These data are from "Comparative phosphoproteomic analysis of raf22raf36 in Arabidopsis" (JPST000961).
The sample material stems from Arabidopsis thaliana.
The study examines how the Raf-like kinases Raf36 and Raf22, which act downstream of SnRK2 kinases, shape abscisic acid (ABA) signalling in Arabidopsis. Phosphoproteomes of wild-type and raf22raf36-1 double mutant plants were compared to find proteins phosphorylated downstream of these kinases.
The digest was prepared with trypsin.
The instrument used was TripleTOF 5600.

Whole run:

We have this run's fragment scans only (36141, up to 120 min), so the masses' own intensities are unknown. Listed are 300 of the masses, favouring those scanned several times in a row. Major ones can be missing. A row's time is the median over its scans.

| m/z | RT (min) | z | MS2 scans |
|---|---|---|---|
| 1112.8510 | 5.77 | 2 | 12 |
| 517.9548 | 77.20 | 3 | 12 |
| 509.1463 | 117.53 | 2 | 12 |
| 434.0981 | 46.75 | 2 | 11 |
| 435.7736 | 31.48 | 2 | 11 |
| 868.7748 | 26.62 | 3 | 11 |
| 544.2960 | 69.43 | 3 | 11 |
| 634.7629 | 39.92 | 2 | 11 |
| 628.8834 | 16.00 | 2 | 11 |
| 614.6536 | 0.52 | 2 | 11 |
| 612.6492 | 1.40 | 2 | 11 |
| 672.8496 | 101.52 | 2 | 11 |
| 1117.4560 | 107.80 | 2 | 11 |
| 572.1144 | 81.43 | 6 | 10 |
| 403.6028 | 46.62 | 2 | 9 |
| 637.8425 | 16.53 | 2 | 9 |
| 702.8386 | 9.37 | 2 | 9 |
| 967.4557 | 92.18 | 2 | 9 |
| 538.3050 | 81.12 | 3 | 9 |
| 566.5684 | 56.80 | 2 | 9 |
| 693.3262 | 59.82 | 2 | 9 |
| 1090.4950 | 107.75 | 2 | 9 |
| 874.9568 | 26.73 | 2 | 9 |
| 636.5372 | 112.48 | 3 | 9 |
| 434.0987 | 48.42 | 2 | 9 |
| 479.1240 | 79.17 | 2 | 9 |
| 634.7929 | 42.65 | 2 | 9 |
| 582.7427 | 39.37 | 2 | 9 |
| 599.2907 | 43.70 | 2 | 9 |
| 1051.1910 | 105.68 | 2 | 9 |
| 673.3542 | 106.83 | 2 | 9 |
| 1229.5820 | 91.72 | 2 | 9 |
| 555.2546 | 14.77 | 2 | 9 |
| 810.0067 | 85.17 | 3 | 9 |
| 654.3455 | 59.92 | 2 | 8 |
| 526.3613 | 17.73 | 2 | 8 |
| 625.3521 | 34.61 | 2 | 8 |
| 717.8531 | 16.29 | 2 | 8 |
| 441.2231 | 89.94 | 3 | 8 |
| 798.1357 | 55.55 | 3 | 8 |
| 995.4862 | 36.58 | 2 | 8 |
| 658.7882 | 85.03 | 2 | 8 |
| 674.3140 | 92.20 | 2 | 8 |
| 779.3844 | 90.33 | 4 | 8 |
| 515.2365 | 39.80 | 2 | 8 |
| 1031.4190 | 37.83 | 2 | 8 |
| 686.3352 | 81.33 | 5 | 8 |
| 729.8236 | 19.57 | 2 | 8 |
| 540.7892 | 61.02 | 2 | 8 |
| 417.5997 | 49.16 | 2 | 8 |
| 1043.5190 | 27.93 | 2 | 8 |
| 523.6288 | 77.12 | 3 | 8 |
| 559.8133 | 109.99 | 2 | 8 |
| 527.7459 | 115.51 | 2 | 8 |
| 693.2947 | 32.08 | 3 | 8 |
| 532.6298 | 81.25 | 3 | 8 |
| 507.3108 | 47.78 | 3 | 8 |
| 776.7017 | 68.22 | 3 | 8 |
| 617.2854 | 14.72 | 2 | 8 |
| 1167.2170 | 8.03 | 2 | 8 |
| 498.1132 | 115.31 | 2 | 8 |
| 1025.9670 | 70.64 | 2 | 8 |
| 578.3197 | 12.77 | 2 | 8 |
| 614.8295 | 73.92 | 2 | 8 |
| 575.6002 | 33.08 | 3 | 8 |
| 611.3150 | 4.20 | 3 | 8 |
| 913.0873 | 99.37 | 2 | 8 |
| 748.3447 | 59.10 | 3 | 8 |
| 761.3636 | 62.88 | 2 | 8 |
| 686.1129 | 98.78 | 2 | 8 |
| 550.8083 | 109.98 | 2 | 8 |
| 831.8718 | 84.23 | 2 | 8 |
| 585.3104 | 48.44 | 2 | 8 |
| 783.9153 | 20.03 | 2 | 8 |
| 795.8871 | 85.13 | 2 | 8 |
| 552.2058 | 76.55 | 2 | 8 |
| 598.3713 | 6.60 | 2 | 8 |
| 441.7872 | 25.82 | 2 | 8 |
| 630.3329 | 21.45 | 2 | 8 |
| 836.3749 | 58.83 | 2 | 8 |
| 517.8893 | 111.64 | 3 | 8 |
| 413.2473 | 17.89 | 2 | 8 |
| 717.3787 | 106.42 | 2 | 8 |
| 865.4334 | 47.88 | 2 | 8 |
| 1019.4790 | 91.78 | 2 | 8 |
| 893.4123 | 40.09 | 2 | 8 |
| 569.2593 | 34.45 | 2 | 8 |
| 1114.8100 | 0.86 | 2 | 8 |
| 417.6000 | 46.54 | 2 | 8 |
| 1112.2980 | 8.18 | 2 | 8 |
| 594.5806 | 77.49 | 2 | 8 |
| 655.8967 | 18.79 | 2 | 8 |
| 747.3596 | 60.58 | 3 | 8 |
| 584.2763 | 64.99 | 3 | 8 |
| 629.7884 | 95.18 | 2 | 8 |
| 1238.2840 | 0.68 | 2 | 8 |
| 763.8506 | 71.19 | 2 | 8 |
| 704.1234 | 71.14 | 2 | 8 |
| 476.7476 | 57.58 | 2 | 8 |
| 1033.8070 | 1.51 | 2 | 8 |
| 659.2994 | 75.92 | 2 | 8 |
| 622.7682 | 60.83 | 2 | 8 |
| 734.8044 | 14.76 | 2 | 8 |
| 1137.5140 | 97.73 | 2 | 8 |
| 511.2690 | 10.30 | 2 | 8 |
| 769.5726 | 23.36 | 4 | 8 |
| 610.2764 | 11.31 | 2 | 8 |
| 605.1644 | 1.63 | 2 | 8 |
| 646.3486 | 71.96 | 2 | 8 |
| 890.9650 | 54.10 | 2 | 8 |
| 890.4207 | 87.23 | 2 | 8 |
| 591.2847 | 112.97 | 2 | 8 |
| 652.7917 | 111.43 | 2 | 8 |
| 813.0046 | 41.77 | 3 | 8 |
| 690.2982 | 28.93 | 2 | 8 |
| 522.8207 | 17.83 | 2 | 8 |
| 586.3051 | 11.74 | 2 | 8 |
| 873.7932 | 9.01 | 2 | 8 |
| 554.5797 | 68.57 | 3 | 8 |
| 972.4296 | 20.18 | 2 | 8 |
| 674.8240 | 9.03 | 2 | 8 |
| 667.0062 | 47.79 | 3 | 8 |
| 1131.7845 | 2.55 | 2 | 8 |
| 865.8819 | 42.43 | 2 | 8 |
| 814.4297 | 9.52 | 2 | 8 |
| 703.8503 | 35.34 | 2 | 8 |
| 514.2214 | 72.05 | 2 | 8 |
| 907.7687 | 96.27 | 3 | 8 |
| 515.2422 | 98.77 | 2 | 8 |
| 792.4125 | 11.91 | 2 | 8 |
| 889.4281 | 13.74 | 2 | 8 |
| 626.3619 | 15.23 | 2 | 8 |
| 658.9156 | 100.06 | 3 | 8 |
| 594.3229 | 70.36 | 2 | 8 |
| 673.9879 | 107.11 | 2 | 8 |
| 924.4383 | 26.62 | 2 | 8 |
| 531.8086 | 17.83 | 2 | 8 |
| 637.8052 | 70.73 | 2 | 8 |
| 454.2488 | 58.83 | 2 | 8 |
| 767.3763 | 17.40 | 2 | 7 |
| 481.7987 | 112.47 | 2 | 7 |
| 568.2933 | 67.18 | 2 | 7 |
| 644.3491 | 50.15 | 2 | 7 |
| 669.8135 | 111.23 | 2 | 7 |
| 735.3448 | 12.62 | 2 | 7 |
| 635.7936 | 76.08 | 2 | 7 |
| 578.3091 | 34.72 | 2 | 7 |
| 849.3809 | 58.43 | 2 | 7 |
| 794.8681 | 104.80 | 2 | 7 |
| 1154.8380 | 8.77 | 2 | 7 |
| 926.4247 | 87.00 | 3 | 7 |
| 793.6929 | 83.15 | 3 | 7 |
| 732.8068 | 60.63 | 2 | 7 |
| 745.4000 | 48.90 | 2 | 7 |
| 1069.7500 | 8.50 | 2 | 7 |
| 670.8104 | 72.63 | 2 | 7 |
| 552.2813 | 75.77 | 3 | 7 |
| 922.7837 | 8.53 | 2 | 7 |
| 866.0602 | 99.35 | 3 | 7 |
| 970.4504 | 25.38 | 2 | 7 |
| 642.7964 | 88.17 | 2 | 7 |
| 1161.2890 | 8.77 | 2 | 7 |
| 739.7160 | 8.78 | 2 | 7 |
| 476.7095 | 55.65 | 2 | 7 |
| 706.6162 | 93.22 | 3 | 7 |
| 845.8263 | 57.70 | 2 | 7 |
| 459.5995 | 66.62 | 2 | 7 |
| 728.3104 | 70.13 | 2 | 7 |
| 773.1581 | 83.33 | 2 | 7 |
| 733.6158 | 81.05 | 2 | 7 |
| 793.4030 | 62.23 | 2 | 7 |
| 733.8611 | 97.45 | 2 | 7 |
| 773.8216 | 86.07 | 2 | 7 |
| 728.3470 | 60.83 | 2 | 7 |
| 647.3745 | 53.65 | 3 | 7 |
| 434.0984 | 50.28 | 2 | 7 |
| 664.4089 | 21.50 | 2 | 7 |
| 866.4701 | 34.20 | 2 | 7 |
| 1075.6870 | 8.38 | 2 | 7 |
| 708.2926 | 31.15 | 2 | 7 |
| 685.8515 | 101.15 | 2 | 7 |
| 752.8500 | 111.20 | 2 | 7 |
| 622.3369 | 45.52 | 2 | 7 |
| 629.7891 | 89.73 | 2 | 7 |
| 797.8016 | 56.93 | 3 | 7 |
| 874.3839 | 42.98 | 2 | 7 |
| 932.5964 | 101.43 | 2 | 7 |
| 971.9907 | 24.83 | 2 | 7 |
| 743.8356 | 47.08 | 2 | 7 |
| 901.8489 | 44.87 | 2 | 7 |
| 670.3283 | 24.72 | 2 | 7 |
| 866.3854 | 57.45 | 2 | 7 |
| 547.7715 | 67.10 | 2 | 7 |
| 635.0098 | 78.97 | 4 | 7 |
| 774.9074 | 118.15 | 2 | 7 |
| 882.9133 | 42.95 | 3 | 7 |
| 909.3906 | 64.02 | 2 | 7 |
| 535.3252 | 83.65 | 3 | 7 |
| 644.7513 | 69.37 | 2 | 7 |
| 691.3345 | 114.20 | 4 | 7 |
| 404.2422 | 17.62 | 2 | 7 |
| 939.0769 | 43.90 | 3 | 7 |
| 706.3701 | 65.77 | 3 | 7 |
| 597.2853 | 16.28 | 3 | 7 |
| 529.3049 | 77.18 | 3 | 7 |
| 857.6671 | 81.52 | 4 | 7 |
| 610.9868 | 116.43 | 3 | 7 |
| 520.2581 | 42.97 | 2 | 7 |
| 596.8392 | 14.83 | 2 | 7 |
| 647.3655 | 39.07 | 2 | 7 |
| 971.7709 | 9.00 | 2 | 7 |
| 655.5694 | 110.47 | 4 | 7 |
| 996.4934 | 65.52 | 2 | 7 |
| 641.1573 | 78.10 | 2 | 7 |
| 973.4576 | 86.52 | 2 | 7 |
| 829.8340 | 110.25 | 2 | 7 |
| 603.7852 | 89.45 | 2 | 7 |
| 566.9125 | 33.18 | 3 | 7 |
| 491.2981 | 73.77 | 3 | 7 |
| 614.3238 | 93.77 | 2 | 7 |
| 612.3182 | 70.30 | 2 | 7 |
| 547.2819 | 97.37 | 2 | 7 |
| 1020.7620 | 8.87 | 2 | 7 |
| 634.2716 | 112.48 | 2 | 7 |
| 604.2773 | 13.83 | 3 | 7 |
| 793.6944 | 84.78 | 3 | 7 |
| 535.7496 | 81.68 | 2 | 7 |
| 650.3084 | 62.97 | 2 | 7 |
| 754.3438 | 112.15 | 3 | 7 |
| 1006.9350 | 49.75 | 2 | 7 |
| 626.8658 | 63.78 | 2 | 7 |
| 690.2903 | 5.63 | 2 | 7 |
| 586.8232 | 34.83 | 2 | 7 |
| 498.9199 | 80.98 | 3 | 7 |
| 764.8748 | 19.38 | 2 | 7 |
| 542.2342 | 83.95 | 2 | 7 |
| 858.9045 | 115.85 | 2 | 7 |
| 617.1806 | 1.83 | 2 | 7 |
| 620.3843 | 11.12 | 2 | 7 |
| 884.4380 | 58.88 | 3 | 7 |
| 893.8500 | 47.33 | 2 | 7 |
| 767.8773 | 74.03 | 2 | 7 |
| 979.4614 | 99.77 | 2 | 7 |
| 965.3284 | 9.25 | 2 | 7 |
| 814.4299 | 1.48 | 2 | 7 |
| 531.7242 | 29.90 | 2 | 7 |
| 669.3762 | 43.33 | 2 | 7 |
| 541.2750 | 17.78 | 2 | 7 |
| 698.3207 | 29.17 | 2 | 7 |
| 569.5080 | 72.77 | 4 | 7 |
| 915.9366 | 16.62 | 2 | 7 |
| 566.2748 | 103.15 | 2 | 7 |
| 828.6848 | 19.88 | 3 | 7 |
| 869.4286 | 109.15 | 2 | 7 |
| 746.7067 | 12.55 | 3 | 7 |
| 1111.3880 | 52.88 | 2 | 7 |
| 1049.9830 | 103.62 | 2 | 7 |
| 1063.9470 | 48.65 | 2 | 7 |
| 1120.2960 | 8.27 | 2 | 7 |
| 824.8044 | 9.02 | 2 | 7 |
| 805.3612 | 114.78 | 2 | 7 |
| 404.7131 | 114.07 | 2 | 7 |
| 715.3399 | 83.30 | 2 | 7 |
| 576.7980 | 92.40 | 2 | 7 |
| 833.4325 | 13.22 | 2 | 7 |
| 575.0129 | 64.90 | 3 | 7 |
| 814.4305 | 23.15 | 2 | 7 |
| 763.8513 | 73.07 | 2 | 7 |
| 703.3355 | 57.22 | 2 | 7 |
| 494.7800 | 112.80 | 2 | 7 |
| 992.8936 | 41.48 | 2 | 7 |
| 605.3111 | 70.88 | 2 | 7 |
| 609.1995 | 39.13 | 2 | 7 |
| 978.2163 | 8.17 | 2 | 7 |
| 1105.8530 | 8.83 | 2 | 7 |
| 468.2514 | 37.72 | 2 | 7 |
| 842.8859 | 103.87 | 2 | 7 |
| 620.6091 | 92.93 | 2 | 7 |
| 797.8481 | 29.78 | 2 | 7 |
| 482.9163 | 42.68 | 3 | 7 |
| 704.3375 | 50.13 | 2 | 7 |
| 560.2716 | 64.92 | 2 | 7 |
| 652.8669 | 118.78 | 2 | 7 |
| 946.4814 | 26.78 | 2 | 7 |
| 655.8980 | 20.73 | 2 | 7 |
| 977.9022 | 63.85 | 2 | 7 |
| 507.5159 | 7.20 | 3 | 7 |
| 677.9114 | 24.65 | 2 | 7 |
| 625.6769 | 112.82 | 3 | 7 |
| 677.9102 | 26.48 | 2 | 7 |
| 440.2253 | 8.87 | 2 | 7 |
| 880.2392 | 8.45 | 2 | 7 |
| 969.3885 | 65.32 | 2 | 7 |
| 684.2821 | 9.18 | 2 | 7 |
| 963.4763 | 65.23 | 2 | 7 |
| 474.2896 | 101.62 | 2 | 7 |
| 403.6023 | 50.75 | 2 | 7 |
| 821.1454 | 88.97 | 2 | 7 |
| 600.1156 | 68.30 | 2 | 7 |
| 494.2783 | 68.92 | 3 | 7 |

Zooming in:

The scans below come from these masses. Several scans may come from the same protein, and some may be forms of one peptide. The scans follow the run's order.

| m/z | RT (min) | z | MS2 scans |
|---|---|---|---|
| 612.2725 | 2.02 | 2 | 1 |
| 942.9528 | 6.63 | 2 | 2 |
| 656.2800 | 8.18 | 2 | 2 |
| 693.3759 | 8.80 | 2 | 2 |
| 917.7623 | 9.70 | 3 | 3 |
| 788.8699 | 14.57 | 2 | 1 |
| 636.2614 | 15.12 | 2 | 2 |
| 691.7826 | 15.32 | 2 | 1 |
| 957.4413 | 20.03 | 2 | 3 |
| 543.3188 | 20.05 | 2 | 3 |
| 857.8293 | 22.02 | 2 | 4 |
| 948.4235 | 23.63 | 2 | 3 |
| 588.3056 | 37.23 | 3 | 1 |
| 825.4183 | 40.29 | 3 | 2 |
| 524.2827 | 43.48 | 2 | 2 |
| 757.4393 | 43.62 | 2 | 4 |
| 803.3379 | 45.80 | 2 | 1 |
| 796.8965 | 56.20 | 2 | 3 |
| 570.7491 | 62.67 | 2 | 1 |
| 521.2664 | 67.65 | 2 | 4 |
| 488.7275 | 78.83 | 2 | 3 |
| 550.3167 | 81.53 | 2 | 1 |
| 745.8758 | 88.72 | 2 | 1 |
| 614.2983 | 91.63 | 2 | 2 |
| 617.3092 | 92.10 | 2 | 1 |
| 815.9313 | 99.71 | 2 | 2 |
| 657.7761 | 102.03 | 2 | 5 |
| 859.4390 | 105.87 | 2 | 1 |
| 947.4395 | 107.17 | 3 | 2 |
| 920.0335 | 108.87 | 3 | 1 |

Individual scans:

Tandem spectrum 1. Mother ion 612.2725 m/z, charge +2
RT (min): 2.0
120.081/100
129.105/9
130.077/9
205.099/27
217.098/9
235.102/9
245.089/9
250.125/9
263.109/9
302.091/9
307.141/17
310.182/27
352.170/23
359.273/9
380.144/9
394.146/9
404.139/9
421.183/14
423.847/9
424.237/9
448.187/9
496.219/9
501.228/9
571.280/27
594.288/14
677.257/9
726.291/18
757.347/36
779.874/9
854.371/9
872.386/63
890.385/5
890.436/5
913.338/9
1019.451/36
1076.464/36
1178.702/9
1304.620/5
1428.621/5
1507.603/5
Top hit: FGFDDAFNYK
Certainty: 99%
From: NADPH-dependent oxidoreductase 2-alkenal reductase (AER, Q39172) (or a close relative)
Fragment ions: y2 at 310.182 | y4 at 571.280 | y6 at 757.347 | y7 at 872.386 | y8 at 1019.451 | y9 at 1076.464 | b2 at 205.099 | b3 at 352.170 | y1-H2O at 129.105 | y7-H2O at 854.371 | y8-H2O++ at 501.228 | int DAFN at 448.187 | int AFNY at 496.219 | Imm-F at 120.081

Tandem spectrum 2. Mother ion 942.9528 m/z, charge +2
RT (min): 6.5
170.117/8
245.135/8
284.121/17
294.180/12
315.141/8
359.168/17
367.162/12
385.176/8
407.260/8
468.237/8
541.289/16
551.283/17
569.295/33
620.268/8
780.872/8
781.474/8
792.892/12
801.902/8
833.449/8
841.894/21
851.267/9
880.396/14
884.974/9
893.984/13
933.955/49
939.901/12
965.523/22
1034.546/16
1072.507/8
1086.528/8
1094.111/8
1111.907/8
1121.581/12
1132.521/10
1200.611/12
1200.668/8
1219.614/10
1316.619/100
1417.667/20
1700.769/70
Top hit: IAPDATPSS[Phospho]PSSSLSLFK
Certainty: 85%
Not ruled out: other (prob. 15%)
From: Autophagy-related protein 18a (ATG18A, Q93VB2)
Fragment ions: y2 at 294.180 | y3 at 407.260 | y9 at 965.523 | y10 at 1132.521 | y12 at 1316.619 | y13 at 1417.667 | y16 at 1700.769 | b5 at 468.237 | b6 at 569.295 | y10-H3PO4 at 1034.546 | y11-H3PO4 at 1121.581 | y16-H3PO4++ at 801.902 | y16-H2O++ at 841.894 | b6-H2O at 551.283 | parent-H2O++ at 933.955 | int APD at 284.121

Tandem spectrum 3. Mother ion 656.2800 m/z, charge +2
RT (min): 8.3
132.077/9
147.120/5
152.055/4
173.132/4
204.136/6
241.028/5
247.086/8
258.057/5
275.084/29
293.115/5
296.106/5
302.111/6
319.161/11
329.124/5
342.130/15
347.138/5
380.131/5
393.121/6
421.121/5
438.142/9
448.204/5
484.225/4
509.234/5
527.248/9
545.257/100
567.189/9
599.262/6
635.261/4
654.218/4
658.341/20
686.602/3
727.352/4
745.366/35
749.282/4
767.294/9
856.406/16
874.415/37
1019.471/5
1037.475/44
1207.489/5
Top hit: NC[Carbamidomethyl]YESLPEDGK
Certainty: 99%
From: Flavone 3'-O-methyltransferase 1 (OMT1, Q9FK25)
Fragment ions: y2 at 204.136 | y3 at 319.161 | y4 at 448.204 | y5 at 545.257 | y6 at 658.341 | y7 at 745.366 | y8 at 874.415 | y9 at 1037.475 | y10++ at 599.262 | b2 at 275.084 | b3 at 438.142 | b4 at 567.189 | b5 at 654.218 | b6 at 767.294 | y5-H2O at 527.248 | y7-H2O at 727.352 | y8-H2O at 856.406 | y9-H2O at 1019.471 | b2-NH3 at 258.057 | b3-NH3 at 421.121 | b6-H2O at 749.282 | a2 at 247.086 | int YE at 293.115 | int PED at 342.130

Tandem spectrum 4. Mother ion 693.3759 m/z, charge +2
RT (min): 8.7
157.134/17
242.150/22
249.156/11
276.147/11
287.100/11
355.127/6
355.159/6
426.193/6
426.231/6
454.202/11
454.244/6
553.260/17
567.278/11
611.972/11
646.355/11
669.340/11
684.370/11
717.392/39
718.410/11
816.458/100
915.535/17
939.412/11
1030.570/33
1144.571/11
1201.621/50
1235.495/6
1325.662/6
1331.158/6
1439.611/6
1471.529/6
Top hit: ALGNDVVAAEWLK
Certainty: 99%
From: Cytochrome b6-f complex iron-sulfur subunit, chloroplastic (petC, Q9ZR03)
Fragment ions: y5 at 646.355 | y6 at 717.392 | y7 at 816.458 | y8 at 915.535 | y11 at 1201.621 | b3 at 242.150 | b6-NH3 at 553.260 | a2 at 157.134 | parent-H2O++ at 684.370 | int GND at 287.100

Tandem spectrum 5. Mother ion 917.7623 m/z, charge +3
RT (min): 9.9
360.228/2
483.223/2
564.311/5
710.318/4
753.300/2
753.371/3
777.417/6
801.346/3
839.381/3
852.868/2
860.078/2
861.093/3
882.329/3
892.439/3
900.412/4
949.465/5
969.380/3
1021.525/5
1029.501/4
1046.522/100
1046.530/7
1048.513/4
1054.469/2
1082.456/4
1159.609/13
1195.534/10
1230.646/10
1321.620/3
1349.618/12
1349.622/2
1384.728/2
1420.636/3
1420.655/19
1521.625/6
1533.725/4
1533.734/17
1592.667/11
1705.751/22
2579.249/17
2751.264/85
Top hit: DC[Carbamidomethyl]LLSDPLRAEASQIISALC[Glutathione]DR
Certainty: 35%
Not ruled out: other (prob. 65%)
From: Uncharacterized protein (At5g47690, A0A178U9B2), if the peptide is right
Fragment ions: y5 at 882.329 | y6 at 969.380 | y7 at 1082.456 | y8 at 1195.534 | b7 at 801.346 | parent at 2751.264

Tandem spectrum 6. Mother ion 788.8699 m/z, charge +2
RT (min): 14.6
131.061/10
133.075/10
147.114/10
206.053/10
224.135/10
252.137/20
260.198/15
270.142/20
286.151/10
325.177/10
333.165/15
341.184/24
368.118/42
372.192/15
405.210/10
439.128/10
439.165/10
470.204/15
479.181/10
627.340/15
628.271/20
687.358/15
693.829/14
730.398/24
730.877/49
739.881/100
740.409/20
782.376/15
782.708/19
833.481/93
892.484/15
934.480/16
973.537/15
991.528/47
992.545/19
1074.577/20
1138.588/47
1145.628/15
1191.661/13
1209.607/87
Top hit: S[Phospho]SIAM[Oxidation]GTPSFLELK
Certainty: 65%
Not ruled out: SS[Phospho]IAM[Oxidation]GTPSFLELK (prob. 25%)
Localization is not certain.
From: ENTH domain-containing protein (C24_LOCUS14860, A0A5S9XIC9)
Fragment ions (first sequence): y1 at 147.114 | y2 at 260.198 | y7 at 833.481 | y9 at 991.528 | y10 at 1138.588 | y11 at 1209.607 | b3 at 368.118 | b4 at 439.165 | y9-H2O at 973.537 | y11-CH4SO at 1145.628 | b3-H3PO4 at 270.142 | b4-H3PO4 at 341.184 | parent-H3PO4++ at 739.881

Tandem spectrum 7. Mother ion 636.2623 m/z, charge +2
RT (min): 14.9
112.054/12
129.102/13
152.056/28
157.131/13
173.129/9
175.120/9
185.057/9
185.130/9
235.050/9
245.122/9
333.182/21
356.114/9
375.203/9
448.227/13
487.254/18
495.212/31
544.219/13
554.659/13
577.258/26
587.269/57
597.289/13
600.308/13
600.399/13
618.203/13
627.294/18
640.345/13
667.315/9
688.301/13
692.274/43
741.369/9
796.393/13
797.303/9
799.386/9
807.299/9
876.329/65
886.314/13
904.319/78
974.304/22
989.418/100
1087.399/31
Top hit: AILS[Phospho]DDEDASR
Certainty: 99%
From: Uncharacterized protein T9I1.1 (T9I1.1, Q9C7J0)
Fragment ions: y1 at 175.120 | y3 at 333.182 | y5 at 577.258 | y6 at 692.274 | y7 at 807.299 | y8 at 974.304 | y9 at 1087.399 | b2 at 185.130 | y2-NH3 at 245.122 | y8-H3PO4 at 876.329 | y9-H3PO4 at 989.418 | y9-H3PO4++ at 495.212 | b6-H3PO4 at 597.289 | a2 at 157.131 | parent-H3PO4++ at 587.269

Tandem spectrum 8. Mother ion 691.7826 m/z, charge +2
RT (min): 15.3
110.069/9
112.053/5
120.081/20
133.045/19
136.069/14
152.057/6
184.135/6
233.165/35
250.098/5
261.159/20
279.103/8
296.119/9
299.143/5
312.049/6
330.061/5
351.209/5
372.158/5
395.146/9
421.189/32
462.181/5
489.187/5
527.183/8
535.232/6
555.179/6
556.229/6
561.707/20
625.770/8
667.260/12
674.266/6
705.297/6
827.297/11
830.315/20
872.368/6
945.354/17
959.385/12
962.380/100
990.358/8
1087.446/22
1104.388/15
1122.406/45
Top hit: FLC[Carbamidomethyl]PC[Carbamidomethyl]HGSQYN
Certainty: 99%
From: Cytochrome b6-f complex iron-sulfur subunit, chloroplastic (petC, Q9ZR03)
Fragment ions: y2 at 296.119 | y6 at 705.297 | y8 at 962.380 | y9 at 1122.406 | y9++ at 561.707 | b2 at 261.159 | b3 at 421.189 | b7 at 872.368 | b8 at 959.385 | b9 at 1087.446 | b10++ at 625.770 | y2-NH3 at 279.103 | y8-NH3 at 945.354 | y9-H2O at 1104.388 | a2 at 233.165 | int C[Carbamidomethyl]PC[Carbamidomethyl]H at 555.179 | int PC[Carbamidomethyl]HGSQ at 667.260 | Imm-H at 110.069 | Imm-F at 120.081

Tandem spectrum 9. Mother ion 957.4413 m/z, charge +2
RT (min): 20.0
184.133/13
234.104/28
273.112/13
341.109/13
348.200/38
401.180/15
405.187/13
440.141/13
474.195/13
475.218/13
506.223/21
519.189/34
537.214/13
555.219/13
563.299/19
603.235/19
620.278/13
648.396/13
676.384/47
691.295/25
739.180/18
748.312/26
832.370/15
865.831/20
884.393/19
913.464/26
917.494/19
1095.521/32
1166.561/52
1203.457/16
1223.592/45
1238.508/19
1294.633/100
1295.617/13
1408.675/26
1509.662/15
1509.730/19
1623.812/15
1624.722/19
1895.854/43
Top hit: HTGPGILSM[Oxidation]ANAGANTNGSQ
Certainty: 99%
From: Peptidyl-prolyl cis-trans isomerase CYP19-1 (CYP19-1, Q38900) (or a close relative)
Fragment ions: y2 at 234.104 | y5 at 506.223 | y7 at 691.295 | y8 at 748.312 | y13 at 1238.508 | b6 at 563.299 | b7 at 676.384 | b11 at 1095.521 | b12 at 1166.561 | b13 at 1223.592 | b14 at 1294.633 | b15 at 1408.675 | b16 at 1509.730 | b19++ at 884.393 | y6-NH3 at 603.235 | b18-NH3++ at 832.370 | int ANTN at 401.180

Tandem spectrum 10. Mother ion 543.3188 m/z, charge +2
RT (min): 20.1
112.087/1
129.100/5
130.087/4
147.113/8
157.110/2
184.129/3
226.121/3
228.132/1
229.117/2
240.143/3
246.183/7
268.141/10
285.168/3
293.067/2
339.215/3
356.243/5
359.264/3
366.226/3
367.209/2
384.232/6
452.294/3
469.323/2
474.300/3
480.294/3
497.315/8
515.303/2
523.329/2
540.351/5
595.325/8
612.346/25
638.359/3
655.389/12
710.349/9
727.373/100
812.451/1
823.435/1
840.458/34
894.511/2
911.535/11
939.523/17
Top hit: RQVIDDIVK
Certainty: 99%
From: ATP synthase subunit delta, chloroplastic (ATPD, Q9SSS9)
Fragment ions: y1 at 147.113 | y2 at 246.183 | y3 at 359.264 | y4 at 474.300 | b2 at 285.168 | b3 at 384.232 | b4 at 497.315 | b5 at 612.346 | b6 at 727.373 | b7 at 840.458 | b8 at 939.523 | y1-NH3 at 130.087 | b2-NH3 at 268.141 | b3-H2O at 366.226 | b3-NH3 at 367.209 | b4-NH3 at 480.294 | b5-NH3 at 595.325 | b6-NH3 at 710.349 | b7-NH3 at 823.435 | a3 at 356.243 | a4 at 469.323 | a8 at 911.535 | int QV at 228.132 | int ID at 229.117 | Imm-R-NH3 at 112.087

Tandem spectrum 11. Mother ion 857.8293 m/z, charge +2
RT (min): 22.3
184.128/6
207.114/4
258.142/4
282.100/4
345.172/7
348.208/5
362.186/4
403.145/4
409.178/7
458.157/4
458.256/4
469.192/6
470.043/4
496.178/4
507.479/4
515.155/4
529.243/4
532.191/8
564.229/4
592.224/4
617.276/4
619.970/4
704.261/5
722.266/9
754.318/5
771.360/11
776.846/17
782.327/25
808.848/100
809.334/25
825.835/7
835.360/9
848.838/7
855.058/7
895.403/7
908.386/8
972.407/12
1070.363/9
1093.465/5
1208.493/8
Top hit: ASEDELHLES[Phospho]DM[Oxidation]DK
Certainty: 99%
From: Uncharacterized protein (At5g47690, A0A178U9B2)
Fragment ions: y3 at 409.178 | b4 at 403.145 | b5 at 532.191 | b7 at 782.327 | b8 at 895.403 | y6-H3PO4 at 722.266 | y7-H3PO4 at 835.360 | y7-H2O++ at 458.157 | y8-H3PO4 at 972.407 | b10-H3PO4 at 1093.465 | b11-H3PO4 at 1208.493 | parent-H3PO4++ at 808.848 | parent-H2O++ at 848.838

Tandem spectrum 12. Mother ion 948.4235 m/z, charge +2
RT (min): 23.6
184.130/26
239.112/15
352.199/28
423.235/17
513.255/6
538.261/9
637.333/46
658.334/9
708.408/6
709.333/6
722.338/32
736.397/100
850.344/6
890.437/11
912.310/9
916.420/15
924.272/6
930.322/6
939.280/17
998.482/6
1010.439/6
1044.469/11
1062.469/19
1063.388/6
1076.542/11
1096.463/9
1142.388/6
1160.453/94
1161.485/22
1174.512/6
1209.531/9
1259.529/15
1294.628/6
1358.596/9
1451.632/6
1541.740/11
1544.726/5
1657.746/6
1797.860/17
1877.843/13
Top hit: THLADVVPSSS[Phospho]PTTM[Oxidation]EK
Certainty: 70%
Not ruled out: THLADVVPS[Phospho]SSPTTM[Oxidation]EK (prob. 15%); THLADVVPSS[Phospho]SPTTM[Oxidation]EK (prob. 10%)
Localization is not certain.
From: Chromatin structure-remodeling complex protein SYD (SYD, F4IHS2)
Fragment ions (first sequence): y6 at 722.338 | y9 at 1063.388 | y10 at 1160.453 | y11 at 1259.529 | y12 at 1358.596 | y15 at 1657.746 | b2 at 239.112 | b3 at 352.199 | b4 at 423.235 | b5 at 538.261 | b6 at 637.333 | b7 at 736.397 | b11 at 1174.512 | y10-H3PO4 at 1062.469 | b11-H3PO4 at 1076.542 | a7 at 708.408

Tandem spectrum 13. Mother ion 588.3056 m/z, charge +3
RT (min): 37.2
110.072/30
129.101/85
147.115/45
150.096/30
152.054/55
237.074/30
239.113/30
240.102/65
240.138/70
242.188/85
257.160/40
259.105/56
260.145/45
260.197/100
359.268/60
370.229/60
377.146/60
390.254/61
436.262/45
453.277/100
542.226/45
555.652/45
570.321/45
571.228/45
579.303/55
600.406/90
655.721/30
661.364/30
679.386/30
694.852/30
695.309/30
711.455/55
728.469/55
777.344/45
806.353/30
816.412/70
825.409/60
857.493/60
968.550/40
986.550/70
Top hit: LKQT[Phospho]PEEEQQLVIK
Certainty: 99%
From: UBP1-associated protein 2A (UBA2A, Q9LES2)
Fragment ions: y1 at 147.115 | y2 at 260.197 | y3 at 359.268 | y5 at 600.406 | y6 at 728.469 | y7 at 857.493 | y8 at 986.550 | y13++ at 825.409 | b2 at 242.188 | b6 at 777.344 | y1-H2O at 129.101 | y8-H2O at 968.550 | y13-H2O++ at 816.412 | b4-H3PO4 at 453.277 | b6-H3PO4 at 679.386 | parent-H3PO4+++ at 555.652 | int KQ at 257.160

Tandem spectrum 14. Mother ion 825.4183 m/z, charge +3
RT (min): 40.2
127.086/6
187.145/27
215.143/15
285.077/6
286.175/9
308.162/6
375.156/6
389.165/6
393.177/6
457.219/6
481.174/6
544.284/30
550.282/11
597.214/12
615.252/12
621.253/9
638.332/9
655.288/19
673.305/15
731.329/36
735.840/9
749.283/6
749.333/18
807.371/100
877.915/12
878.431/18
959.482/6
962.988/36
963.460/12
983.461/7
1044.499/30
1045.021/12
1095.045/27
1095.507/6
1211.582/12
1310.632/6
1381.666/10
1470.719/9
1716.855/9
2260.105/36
Top hit: TLATYGINAVC[Carbamidomethyl]THLGC[Carbamidomethyl]VVPWNK
Certainty: 90%
From: Cytochrome b6-f complex iron-sulfur subunit, chloroplastic (petC, Q9ZR03)
Fragment ions: y4 at 544.284 | y8 at 959.482 | y12 at 1470.719 | y12++ at 735.840 | y15++ at 877.915 | y17++ at 962.988 | y18++ at 1044.499 | y19++ at 1095.045 | y20 at 2260.105 | b2 at 215.143 | b3 at 286.175 | b5 at 550.282 | a2 at 187.145 | int ATYG at 393.177

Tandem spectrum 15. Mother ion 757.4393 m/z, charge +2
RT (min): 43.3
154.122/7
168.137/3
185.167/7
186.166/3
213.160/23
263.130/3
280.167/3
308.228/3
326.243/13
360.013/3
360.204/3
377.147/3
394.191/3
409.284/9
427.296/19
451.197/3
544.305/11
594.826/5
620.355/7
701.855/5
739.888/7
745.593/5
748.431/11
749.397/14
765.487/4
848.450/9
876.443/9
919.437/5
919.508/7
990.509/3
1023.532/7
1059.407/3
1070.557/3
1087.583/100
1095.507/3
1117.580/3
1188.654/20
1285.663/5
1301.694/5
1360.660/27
Top hit: LVLTPAAVEFLNAR
Certainty: 99%
From: Large ribosomal subunit protein uL4c (RPL4, O50061)
Fragment ions: y3 at 360.204 | y5 at 620.355 | y6 at 749.397 | y7 at 848.450 | y8 at 919.508 | y10 at 1087.583 | y10++ at 544.305 | y11 at 1188.654 | y11++ at 594.826 | b2 at 213.160 | b3 at 326.243 | b4 at 427.296 | b8 at 765.487 | y10-NH3 at 1070.557 | b3-H2O at 308.228 | b4-H2O at 409.284 | a2 at 185.167 | parent-H2O++ at 748.431

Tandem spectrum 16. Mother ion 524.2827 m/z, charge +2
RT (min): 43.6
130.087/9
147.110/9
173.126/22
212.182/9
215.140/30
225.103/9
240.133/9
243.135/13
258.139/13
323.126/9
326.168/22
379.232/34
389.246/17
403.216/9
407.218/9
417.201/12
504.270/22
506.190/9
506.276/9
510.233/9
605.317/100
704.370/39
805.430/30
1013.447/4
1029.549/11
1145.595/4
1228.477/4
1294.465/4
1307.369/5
Top hit: ELTVTDIEK
Certainty: 99%
From: ATP synthase subunit delta, chloroplastic (ATPD, Q9SSS9)
Fragment ions: y1 at 147.110 | y3 at 389.246 | y4 at 504.270 | y5 at 605.317 | y6 at 704.370 | y7 at 805.430 | y7++ at 403.216 | b2 at 243.135 | y1-NH3 at 130.087 | b3-H2O at 326.168 | a2 at 215.140 | int TVTD at 417.201

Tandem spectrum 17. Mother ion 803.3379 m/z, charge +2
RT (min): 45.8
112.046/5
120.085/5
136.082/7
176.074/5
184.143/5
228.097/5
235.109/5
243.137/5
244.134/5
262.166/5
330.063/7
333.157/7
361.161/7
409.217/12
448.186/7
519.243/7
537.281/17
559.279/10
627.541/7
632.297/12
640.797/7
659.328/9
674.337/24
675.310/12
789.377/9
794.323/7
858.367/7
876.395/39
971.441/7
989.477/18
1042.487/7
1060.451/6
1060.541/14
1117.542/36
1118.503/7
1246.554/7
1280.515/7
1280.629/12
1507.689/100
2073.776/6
Top hit: SAS[Phospho]YGALSDHQFSR
Certainty: 80%
Not ruled out: S[Phospho]ASYGALSDHQFSR (prob. 15%)
Localization is not certain.
From: Methylenetetrahydrofolate reductase (NADH) 2 (MTHFR2, O80585)
Fragment ions (first sequence): y3 at 409.217 | y4 at 537.281 | y5 at 674.337 | y6 at 789.377 | y7 at 876.395 | y8 at 989.477 | y10 at 1117.542 | y10++ at 559.279 | y11++ at 640.797 | y9-H2O at 1042.487 | y12-H3PO4++ at 675.310 | b3-H3PO4 at 228.097 | b5-H3PO4 at 448.186 | b7-H3PO4 at 632.297 | b10-H3PO4 at 971.441 | b12-H3PO4 at 1246.554 | parent-H2O++ at 794.323 | int FS at 235.109

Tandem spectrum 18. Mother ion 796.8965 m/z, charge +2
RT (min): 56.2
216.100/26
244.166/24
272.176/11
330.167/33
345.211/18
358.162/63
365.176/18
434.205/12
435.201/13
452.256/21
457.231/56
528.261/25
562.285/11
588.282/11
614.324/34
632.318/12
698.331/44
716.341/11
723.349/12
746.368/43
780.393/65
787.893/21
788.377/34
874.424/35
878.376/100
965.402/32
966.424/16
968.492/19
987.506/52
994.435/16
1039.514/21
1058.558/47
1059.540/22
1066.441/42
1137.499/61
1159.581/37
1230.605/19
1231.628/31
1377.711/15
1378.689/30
Top hit: SQFATAIQNASETPK
Certainty: 99%
From: Protein PLASTID TRANSCRIPTIONALLY ACTIVE 16, chloroplastic (PTAC16, Q9STF2)
Fragment ions: y2 at 244.166 | y3 at 345.211 | y6 at 632.318 | y7 at 746.368 | y8 at 874.424 | y9 at 987.506 | y10 at 1058.558 | y11 at 1159.581 | y13 at 1377.711 | b2 at 216.100 | b4 at 434.205 | y4-NH3 at 457.231 | y6-H2O at 614.324 | y7-NH3++ at 365.176 | b6-H2O at 588.282 | parent-H2O++ at 787.893 | parent-NH3++ at 788.377

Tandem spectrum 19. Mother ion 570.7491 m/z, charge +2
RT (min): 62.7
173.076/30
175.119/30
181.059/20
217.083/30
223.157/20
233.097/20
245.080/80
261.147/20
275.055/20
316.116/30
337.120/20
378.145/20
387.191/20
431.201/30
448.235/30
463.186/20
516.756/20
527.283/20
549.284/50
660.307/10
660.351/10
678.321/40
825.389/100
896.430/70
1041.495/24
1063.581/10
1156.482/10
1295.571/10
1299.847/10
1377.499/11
Top hit: DEAFETWSR
Certainty: 99%
From: Methylenetetrahydrofolate reductase (NADH) 2 (MTHFR2, O80585)
Fragment ions: y1 at 175.119 | y3 at 448.235 | y4 at 549.284 | y5 at 678.321 | y6 at 825.389 | y7 at 896.430 | b2 at 245.080 | b3 at 316.116 | b4 at 463.186 | y3-NH3 at 431.201 | y5-H2O at 660.307 | a2 at 217.083

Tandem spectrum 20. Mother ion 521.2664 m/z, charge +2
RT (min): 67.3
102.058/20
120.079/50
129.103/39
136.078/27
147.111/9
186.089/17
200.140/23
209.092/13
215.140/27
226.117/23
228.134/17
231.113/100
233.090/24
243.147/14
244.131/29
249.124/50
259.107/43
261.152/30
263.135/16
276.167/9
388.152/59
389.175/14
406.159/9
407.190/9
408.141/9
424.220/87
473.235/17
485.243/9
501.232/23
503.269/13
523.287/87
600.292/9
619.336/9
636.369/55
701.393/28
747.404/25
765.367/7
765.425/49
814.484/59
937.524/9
Top hit: EFELVYNK
Certainty: 99%
From: ATP synthase subunit delta, chloroplastic (ATPD, Q9SSS9)
Fragment ions: y1 at 147.111 | y2 at 261.152 | y3 at 424.220 | y4 at 523.287 | y5 at 636.369 | y6 at 765.425 | b3 at 406.159 | y1-H2O at 129.103 | y2-NH3 at 244.131 | y3-NH3 at 407.190 | y5-NH3 at 619.336 | y6-H2O at 747.404 | b2-H2O at 259.107 | b3-H2O at 388.152 | b4-H2O at 501.232 | b5-H2O at 600.292 | a2 at 249.124 | Imm-F at 120.079 | Imm-Y at 136.078

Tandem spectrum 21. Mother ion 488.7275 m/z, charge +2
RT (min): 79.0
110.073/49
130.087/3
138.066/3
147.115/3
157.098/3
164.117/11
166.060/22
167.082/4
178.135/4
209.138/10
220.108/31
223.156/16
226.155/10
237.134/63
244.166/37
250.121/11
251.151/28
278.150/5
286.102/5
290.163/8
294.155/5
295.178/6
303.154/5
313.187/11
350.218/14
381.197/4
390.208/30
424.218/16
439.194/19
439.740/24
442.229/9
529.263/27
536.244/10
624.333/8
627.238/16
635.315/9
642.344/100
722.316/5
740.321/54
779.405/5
Top hit: VHLSES[Phospho]PK
Certainty: 99%
From: Uncharacterized protein AT4g17720 (dl4895c, O23612)
Fragment ions: y1 at 147.115 | y2 at 244.166 | y5 at 627.238 | y6 at 740.321 | y7++ at 439.194 | b2 at 237.134 | b3 at 350.218 | y1-NH3 at 130.087 | y2-H2O at 226.155 | y3-H3PO4 at 313.187 | y4-H3PO4 at 442.229 | y5-H3PO4 at 529.263 | y6-H3PO4 at 642.344 | y6-H2O at 722.316 | y7-H3PO4 at 779.405 | y7-H3PO4++ at 390.208 | b6-H3PO4 at 635.315 | a2 at 209.138 | parent-H3PO4++ at 439.740 | int HL-CO at 223.156 | int HL at 251.151 | Imm-H at 110.073

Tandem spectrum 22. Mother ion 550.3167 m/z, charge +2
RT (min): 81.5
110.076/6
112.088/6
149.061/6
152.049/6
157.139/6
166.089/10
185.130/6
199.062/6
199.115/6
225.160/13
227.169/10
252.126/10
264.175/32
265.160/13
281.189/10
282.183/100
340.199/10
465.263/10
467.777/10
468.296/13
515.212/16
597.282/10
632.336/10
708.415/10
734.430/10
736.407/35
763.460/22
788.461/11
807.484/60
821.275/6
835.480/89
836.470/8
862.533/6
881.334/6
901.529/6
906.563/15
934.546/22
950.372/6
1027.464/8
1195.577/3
Top hit: TPLRPGGGVVF
Certainty: 99%
From: Large ribosomal subunit protein uL4c (RPL4, O50061)
Fragment ions: y1 at 166.089 | y2 at 265.160 | y7 at 632.336 | y9 at 901.529 | b4 at 468.296 | b7++ at 340.199 | b8 at 736.407 | b9 at 835.480 | b10 at 934.546 | b10++ at 467.777 | a8 at 708.415 | a9 at 807.484 | Imm-R-NH3 at 112.088

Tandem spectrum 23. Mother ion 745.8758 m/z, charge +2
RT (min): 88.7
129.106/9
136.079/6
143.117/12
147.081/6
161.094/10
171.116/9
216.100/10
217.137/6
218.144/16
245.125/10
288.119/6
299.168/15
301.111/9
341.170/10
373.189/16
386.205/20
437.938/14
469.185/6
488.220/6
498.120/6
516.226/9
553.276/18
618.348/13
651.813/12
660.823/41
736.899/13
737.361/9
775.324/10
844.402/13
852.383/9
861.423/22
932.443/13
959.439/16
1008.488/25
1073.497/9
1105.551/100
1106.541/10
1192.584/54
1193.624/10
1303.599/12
Top hit: AVQSPFQDAESIAK
Certainty: 99%
From: Protein PLASTID TRANSCRIPTIONALLY ACTIVE 16, chloroplastic (PTAC16, Q9STF2)
Fragment ions: y6 at 618.348 | y8 at 861.423 | y9 at 1008.488 | y10 at 1105.551 | y10++ at 553.276 | y11 at 1192.584 | y12++ at 660.823 | b3 at 299.168 | b4 at 386.205 | b10 at 1073.497 | y8-NH3 at 844.402 | y12-NH3 at 1303.599 | y12-H2O++ at 651.813 | a2 at 143.117 | parent-NH3++ at 737.361 | int AES at 288.119 | int PFQ at 373.189

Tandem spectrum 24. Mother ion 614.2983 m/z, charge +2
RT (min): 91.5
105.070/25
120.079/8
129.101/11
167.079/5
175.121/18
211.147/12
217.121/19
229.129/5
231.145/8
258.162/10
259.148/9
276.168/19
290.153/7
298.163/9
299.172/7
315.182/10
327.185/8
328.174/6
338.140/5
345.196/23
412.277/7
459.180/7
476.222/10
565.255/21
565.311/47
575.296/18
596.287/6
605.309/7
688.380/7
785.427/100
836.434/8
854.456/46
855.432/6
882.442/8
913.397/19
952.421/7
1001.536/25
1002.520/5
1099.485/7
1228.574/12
Top hit: KFS[Phospho]PIVWDR
Certainty: 99%
From: cyclin-dependent kinase (AT9943_LOCUS4874, A0A7G2E4R9)
Fragment ions: y1 at 175.121 | y3 at 476.222 | y4 at 575.296 | y5 at 688.380 | y6 at 785.427 | y7 at 952.421 | y8 at 1099.485 | b2 at 276.168 | y7-H3PO4 at 854.456 | y8-H3PO4 at 1001.536 | b2-H2O at 258.162 | b2-NH3 at 259.148 | b3-H3PO4 at 345.196 | parent-H3PO4++ at 565.311 | Imm-F at 120.079

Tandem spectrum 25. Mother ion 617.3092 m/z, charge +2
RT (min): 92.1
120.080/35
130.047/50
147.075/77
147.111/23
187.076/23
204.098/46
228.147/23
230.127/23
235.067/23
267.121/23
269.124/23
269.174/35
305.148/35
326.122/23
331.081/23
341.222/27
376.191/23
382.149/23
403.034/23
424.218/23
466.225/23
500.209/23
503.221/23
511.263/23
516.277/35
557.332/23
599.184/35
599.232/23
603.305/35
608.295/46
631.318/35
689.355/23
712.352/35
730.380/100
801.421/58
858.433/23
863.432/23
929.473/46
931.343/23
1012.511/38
Top hit: DPGTIFVAGATGQ
Certainty: 99%
From: Protein PLASTID TRANSCRIPTIONALLY ACTIVE 16, chloroplastic (PTAC16, Q9STF2)
Fragment ions: y1 at 147.075 | y2 at 204.098 | y3 at 305.148 | y7 at 603.305 | b6 at 631.318 | b7 at 730.380 | b8 at 801.421 | b9 at 858.433 | b10 at 929.473 | y1-NH3 at 130.047 | b5-H2O at 466.225 | b7-H2O at 712.352 | b11-H2O at 1012.511 | parent-H2O++ at 608.295 | Imm-F at 120.080

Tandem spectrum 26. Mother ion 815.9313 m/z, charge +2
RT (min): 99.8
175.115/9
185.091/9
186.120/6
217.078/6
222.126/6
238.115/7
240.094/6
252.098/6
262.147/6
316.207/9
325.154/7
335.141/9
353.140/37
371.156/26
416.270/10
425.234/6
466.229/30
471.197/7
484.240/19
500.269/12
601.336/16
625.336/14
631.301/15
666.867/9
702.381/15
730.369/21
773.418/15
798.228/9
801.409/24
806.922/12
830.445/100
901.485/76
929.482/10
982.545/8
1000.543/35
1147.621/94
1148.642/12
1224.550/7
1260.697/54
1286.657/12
Relative to scan 25, the neutral mass is about 397.24 Da heavier. Recurring here: that scan's b7, b8 and b10. Shifted by that mass: scan 25's y2 to 601.336 (y6 here), y3 to 702.381 (y7 here), y7 to 1000.543 (y11 here).
Top hit: DPGTIFVAGATGQAGIR
Certainty: 99%
From: Protein PLASTID TRANSCRIPTIONALLY ACTIVE 16, chloroplastic (PTAC16, Q9STF2)
Fragment ions: y1 at 175.115 | y6 at 601.336 | y7 at 702.381 | y8 at 773.418 | y9 at 830.445 | y10 at 901.485 | y11 at 1000.543 | y12 at 1147.621 | y13 at 1260.697 | b4 at 371.156 | b5 at 484.240 | b6 at 631.301 | b7 at 730.369 | b8 at 801.409 | b10 at 929.482 | b14 at 1286.657 | y11-H2O at 982.545 | b3-H2O at 252.098 | b4-H2O at 353.140 | b5-H2O at 466.229 | a2 at 185.091 | parent-H2O++ at 806.922

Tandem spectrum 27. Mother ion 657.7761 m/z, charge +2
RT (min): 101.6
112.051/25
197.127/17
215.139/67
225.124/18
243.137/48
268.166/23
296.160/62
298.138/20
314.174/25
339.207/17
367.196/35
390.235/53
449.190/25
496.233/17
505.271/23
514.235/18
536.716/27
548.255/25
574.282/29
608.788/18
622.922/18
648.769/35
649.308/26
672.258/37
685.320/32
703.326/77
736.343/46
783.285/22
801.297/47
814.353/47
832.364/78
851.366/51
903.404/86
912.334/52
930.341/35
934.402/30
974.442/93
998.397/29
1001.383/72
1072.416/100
Top hit: ELAAEES[Phospho]DGSVK
Certainty: 90%
Not ruled out: ELAAEESDGS[Phospho]VK (prob. 5%)
Localization is not certain.
From: Acetyl-coenzyme A carboxylase carboxyl transferase subunit alpha, chloroplastic (CAC3, Q9LD43)
Fragment ions (first sequence): y4 at 390.235 | y5 at 505.271 | y6 at 672.258 | y7 at 801.297 | y8 at 930.341 | y9 at 1001.383 | y10 at 1072.416 | y10++ at 536.716 | b2 at 243.137 | b3 at 314.174 | y6-H3PO4 at 574.282 | y7-H3PO4 at 703.326 | y7-H2O at 783.285 | y8-H3PO4 at 832.364 | y8-H2O at 912.334 | y9-H3PO4 at 903.404 | y10-H3PO4 at 974.442 | b2-H2O at 225.124 | b3-H2O at 296.160 | b4-H2O at 367.196 | b5-H2O at 496.233 | a2 at 215.139 | parent-H3PO4++ at 608.788 | parent-H2O++ at 648.769
Further peaks fit a co-eluting peptide: DSIM[Oxidation]DSTVNC[Carbamidomethyl]R, charge 2, m/z 657.28; its peaks: y3 at 449.190 | y5 at 649.308 | y6 at 736.343 | y7 at 851.366 | y8 at 998.397

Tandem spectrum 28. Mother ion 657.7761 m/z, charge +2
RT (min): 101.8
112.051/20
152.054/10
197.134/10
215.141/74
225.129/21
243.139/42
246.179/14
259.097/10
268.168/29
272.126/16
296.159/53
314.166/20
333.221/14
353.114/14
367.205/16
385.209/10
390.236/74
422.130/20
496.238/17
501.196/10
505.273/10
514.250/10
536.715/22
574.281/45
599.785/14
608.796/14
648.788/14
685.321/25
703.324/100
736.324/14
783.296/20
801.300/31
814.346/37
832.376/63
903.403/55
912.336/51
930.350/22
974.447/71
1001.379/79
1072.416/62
The same precursor as scan 27 and at about the same time. Shared peaks include that scan's b3, y4, y7, y8, y9, y10 and y10++.
Top hit: ELAAEES[Phospho]DGSVK
Certainty: 85%
Not ruled out: ELAAEESDGS[Phospho]VK (prob. 10%)
Localization is not certain.
From: Acetyl-coenzyme A carboxylase carboxyl transferase subunit alpha, chloroplastic (CAC3, Q9LD43)
Fragment ions (first sequence): y2 at 246.179 | y4 at 390.236 | y7 at 801.300 | y8 at 930.350 | y9 at 1001.379 | y9++ at 501.196 | y10 at 1072.416 | y10++ at 536.715 | b3 at 314.166 | b4 at 385.209 | b5 at 514.250 | y6-H3PO4 at 574.281 | y7-H3PO4 at 703.324 | y7-H2O at 783.296 | y8-H3PO4 at 832.376 | y8-H2O at 912.336 | y9-H3PO4 at 903.403 | y10-H3PO4 at 974.447 | b3-H2O at 296.159 | b5-H2O at 496.238 | a2 at 215.141 | parent-H3PO4++ at 608.796 | int AAE at 272.126

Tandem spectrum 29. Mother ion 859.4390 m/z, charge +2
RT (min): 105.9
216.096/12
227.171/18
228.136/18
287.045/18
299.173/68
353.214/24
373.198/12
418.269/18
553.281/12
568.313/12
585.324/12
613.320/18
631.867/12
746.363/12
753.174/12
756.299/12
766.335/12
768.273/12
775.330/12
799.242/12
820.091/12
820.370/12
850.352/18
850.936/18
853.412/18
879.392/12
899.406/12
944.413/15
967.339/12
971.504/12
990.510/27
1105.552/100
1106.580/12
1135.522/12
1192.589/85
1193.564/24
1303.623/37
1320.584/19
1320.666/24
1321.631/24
Against scan 23, this peptide measures about 227.13 Da heavier. Shared peaks include scan 23's y10, y10++ and y11. Moved by the same mass: scan 23's b4 to 613.320 (b6 here).
Top hit: LNAVQSPFQDAESIAK
Certainty: 90%
From: Protein PLASTID TRANSCRIPTIONALLY ACTIVE 16, chloroplastic (PTAC16, Q9STF2)
Fragment ions: y4 at 418.269 | y10 at 1105.552 | y10++ at 553.281 | y11 at 1192.589 | y12 at 1320.666 | b2 at 228.136 | b3 at 299.173 | b6 at 613.320 | y12-NH3 at 1303.623 | parent-NH3++ at 850.936 | int QS at 216.096

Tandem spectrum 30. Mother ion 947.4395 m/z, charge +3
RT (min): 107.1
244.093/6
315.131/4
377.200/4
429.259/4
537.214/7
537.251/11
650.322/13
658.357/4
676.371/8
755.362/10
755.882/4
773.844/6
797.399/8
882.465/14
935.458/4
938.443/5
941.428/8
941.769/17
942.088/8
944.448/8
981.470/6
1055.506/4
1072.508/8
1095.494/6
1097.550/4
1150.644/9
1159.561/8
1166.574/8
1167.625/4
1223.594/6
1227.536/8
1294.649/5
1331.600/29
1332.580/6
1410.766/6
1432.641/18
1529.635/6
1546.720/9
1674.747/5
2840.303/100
Against scan 9, this peptide measures about 926.43 Da heavier. Recurring here: scan 9's b7, b12 and b13. Moved by the same mass: that scan's y5 to 1432.641 (y12 here), y8 to 1674.747 (y15 here).
Top hit: HTGPGILSM[Oxidation]ANAGANTN[Deamidated]GSQFFIC[Carbamidomethyl]TEK
Certainty: 90%
From: Peptidyl-prolyl cis-trans isomerase CYP19-1 (CYP19-1, Q38900)
Fragment ions: y3 at 377.200 | y5 at 650.322 | y6 at 797.399 | y7 at 944.448 | y8 at 1072.508 | y9 at 1159.561 | y11 at 1331.600 | y12 at 1432.641 | y13++ at 773.844 | y15 at 1674.747 | b7 at 676.371 | b10 at 981.470 | b12 at 1166.574 | b13 at 1223.594 | b16++ at 755.362 | y8-NH3 at 1055.506 | y13-NH3 at 1529.635 | b7-H2O at 658.357 | parent-H2O+++ at 941.428 | parent-NH3+++ at 941.769 | parent at 2840.303

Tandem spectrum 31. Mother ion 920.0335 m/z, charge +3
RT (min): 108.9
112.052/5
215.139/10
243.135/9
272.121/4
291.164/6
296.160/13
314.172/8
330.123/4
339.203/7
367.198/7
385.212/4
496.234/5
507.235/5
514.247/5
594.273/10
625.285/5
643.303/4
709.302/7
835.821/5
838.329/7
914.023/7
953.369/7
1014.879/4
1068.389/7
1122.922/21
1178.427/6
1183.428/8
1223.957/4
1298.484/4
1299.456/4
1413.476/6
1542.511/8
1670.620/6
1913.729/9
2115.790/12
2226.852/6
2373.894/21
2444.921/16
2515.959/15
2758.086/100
Relative to scan 27, the neutral mass is about 1443.54 Da heavier. The peaks in common include scan 27's b2 and b3. Moved by the same mass: that scan's y6 to 2115.790 (y20 here), y8 to 2373.894 (y22 here), y9 to 2444.921 (y23 here), y10 to 2515.959 (y24 here).
Top hit: ELAAEESDGSVKEDDDDDEDSSESGK
Certainty: 99%
From: Acetyl-coenzyme A carboxylase carboxyl transferase subunit alpha, chloroplastic (CAC3, Q9LD43)
Fragment ions: y3 at 291.164 | y5 at 507.235 | y6 at 594.273 | y7 at 709.302 | y8 at 838.329 | y9 at 953.369 | y10 at 1068.389 | y11 at 1183.428 | y13 at 1413.476 | y14 at 1542.511 | y15 at 1670.620 | y15++ at 835.821 | y18 at 1913.729 | y19++ at 1014.879 | y20 at 2115.790 | y21++ at 1122.922 | y22 at 2373.894 | y23 at 2444.921 | y24 at 2515.959 | b2 at 243.135 | b3 at 314.172 | b4 at 385.212 | b5 at 514.247 | b6 at 643.303 | y21-H2O at 2226.852 | y22-H2O++ at 1178.427 | b3-H2O at 296.160 | b4-H2O at 367.198 | b5-H2O at 496.234 | b6-H2O at 625.285 | a2 at 215.139 | parent-H2O+++ at 914.023 | parent at 2758.086

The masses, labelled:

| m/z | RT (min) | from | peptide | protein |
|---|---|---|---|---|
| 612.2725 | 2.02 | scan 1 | FGFDDAFNYK | AER (or a close relative) |
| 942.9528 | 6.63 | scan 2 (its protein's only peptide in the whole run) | IAPDATPSS[Phospho]PSSSLSLFK | ATG18A (rests on one peptide) |
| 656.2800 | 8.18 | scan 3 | NC[Carbamidomethyl]YESLPEDGK | OMT1 |
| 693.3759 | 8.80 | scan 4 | ALGNDVVAAEWLK | petC |
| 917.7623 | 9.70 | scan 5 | DC[Carbamidomethyl]LLSDPLRAEASQIISALC[Glutathione]DR (only a guess) | Uncharacterized protein (A0A178U9B2), if the peptide is right |
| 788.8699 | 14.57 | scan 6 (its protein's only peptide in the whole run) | S[Phospho]SIAM[Oxidation]GTPSFLELK (site uncertain) | ENTH domain-containing protein (A0A5S9XIC9) (rests on one peptide) |
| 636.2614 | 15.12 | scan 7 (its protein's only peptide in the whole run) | AILS[Phospho]DDEDASR | T9I1.1 (rests on one peptide) |
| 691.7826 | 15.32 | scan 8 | FLC[Carbamidomethyl]PC[Carbamidomethyl]HGSQYN | petC |
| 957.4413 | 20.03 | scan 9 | HTGPGILSM[Oxidation]ANAGANTNGSQ | CYP19-1 (or a close relative) |
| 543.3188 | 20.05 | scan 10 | RQVIDDIVK | ATPD |
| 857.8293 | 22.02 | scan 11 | ASEDELHLES[Phospho]DM[Oxidation]DK | Uncharacterized protein (A0A178U9B2) |
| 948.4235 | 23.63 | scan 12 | THLADVVPSSS[Phospho]PTTM[Oxidation]EK (site uncertain) | SYD |
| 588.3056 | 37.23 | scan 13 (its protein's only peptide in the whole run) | LKQT[Phospho]PEEEQQLVIK | UBA2A (rests on one peptide) |
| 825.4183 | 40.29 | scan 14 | TLATYGINAVC[Carbamidomethyl]THLGC[Carbamidomethyl]VVPWNK | petC |
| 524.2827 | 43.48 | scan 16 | ELTVTDIEK | ATPD |
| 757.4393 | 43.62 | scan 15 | LVLTPAAVEFLNAR | RPL4 |
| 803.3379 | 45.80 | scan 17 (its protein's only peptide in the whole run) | SAS[Phospho]YGALSDHQFSR (site uncertain) | MTHFR2 (rests on one peptide) |
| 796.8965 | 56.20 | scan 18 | SQFATAIQNASETPK | PTAC16 |
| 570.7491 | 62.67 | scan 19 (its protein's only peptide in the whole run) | DEAFETWSR | MTHFR2 (rests on one peptide) |
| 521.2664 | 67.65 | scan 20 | EFELVYNK | ATPD |
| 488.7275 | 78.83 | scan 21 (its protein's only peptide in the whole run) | VHLSES[Phospho]PK | Uncharacterized protein AT4g17720 (O23612) (rests on one peptide) |
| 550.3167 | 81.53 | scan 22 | TPLRPGGGVVF | RPL4 |
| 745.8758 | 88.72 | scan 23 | AVQSPFQDAESIAK | PTAC16 |
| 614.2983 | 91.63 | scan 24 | KFS[Phospho]PIVWDR | cyclin-dependent kinase (A0A7G2E4R9) |
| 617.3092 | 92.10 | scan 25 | DPGTIFVAGATGQ | PTAC16 |
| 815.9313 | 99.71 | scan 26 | DPGTIFVAGATGQAGIR | PTAC16 |
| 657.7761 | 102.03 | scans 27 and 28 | ELAAEES[Phospho]DGSVK (site uncertain) | CAC3 |
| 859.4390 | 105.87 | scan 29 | LNAVQSPFQDAESIAK | PTAC16 |
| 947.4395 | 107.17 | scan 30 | HTGPGILSM[Oxidation]ANAGANTN[Deamidated]GSQFFIC[Carbamidomethyl]TEK | CYP19-1 |
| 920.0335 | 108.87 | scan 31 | ELAAEESDGSVKEDDDDDEDSSESGK | CAC3 |

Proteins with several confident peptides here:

- Scans 4, 8 and 14: 3 peptides of Cytochrome b6-f complex iron-sulfur subunit, chloroplastic (petC, Q9ZR03). These scans cover residues 108-120, 147-168 and 173-183 of its 229 residues.
- Scans 9 and 30: 2 peptides of Peptidyl-prolyl cis-trans isomerase CYP19-1 (CYP19-1, Q38900). These scans cover residues 100-126 of its 173 residues. 1 of the peptides could also come from a close relative.
- Scans 10, 16 and 20: 3 peptides of ATP synthase subunit delta, chloroplastic (ATPD, Q9SSS9). These scans cover residues 70-78, 103-111 and 141-148 of its 234 residues.
- Scans 15 and 22: 2 peptides of Large ribosomal subunit protein uL4c (RPL4, O50061). These scans cover residues 130-140 and 247-260 of its 282 residues.
- Scans 17 and 19: 2 peptides of Methylenetetrahydrofolate reductase (NADH) 2 (MTHFR2, O80585). These scans cover residues 359-372 and 541-549 of its 594 residues.
- Scans 18, 23, 25, 26 and 29: 5 peptides of Protein PLASTID TRANSCRIPTIONALLY ACTIVE 16, chloroplastic (PTAC16, Q9STF2). These scans cover residues 90-106, 149-164 and 432-446 of its 510 residues.
- Scans 27, 28 and 31: 2 peptides of Acetyl-coenzyme A carboxylase carboxyl transferase subunit alpha, chloroplastic (CAC3, Q9LD43). These scans cover residues 735-760 of its 769 residues.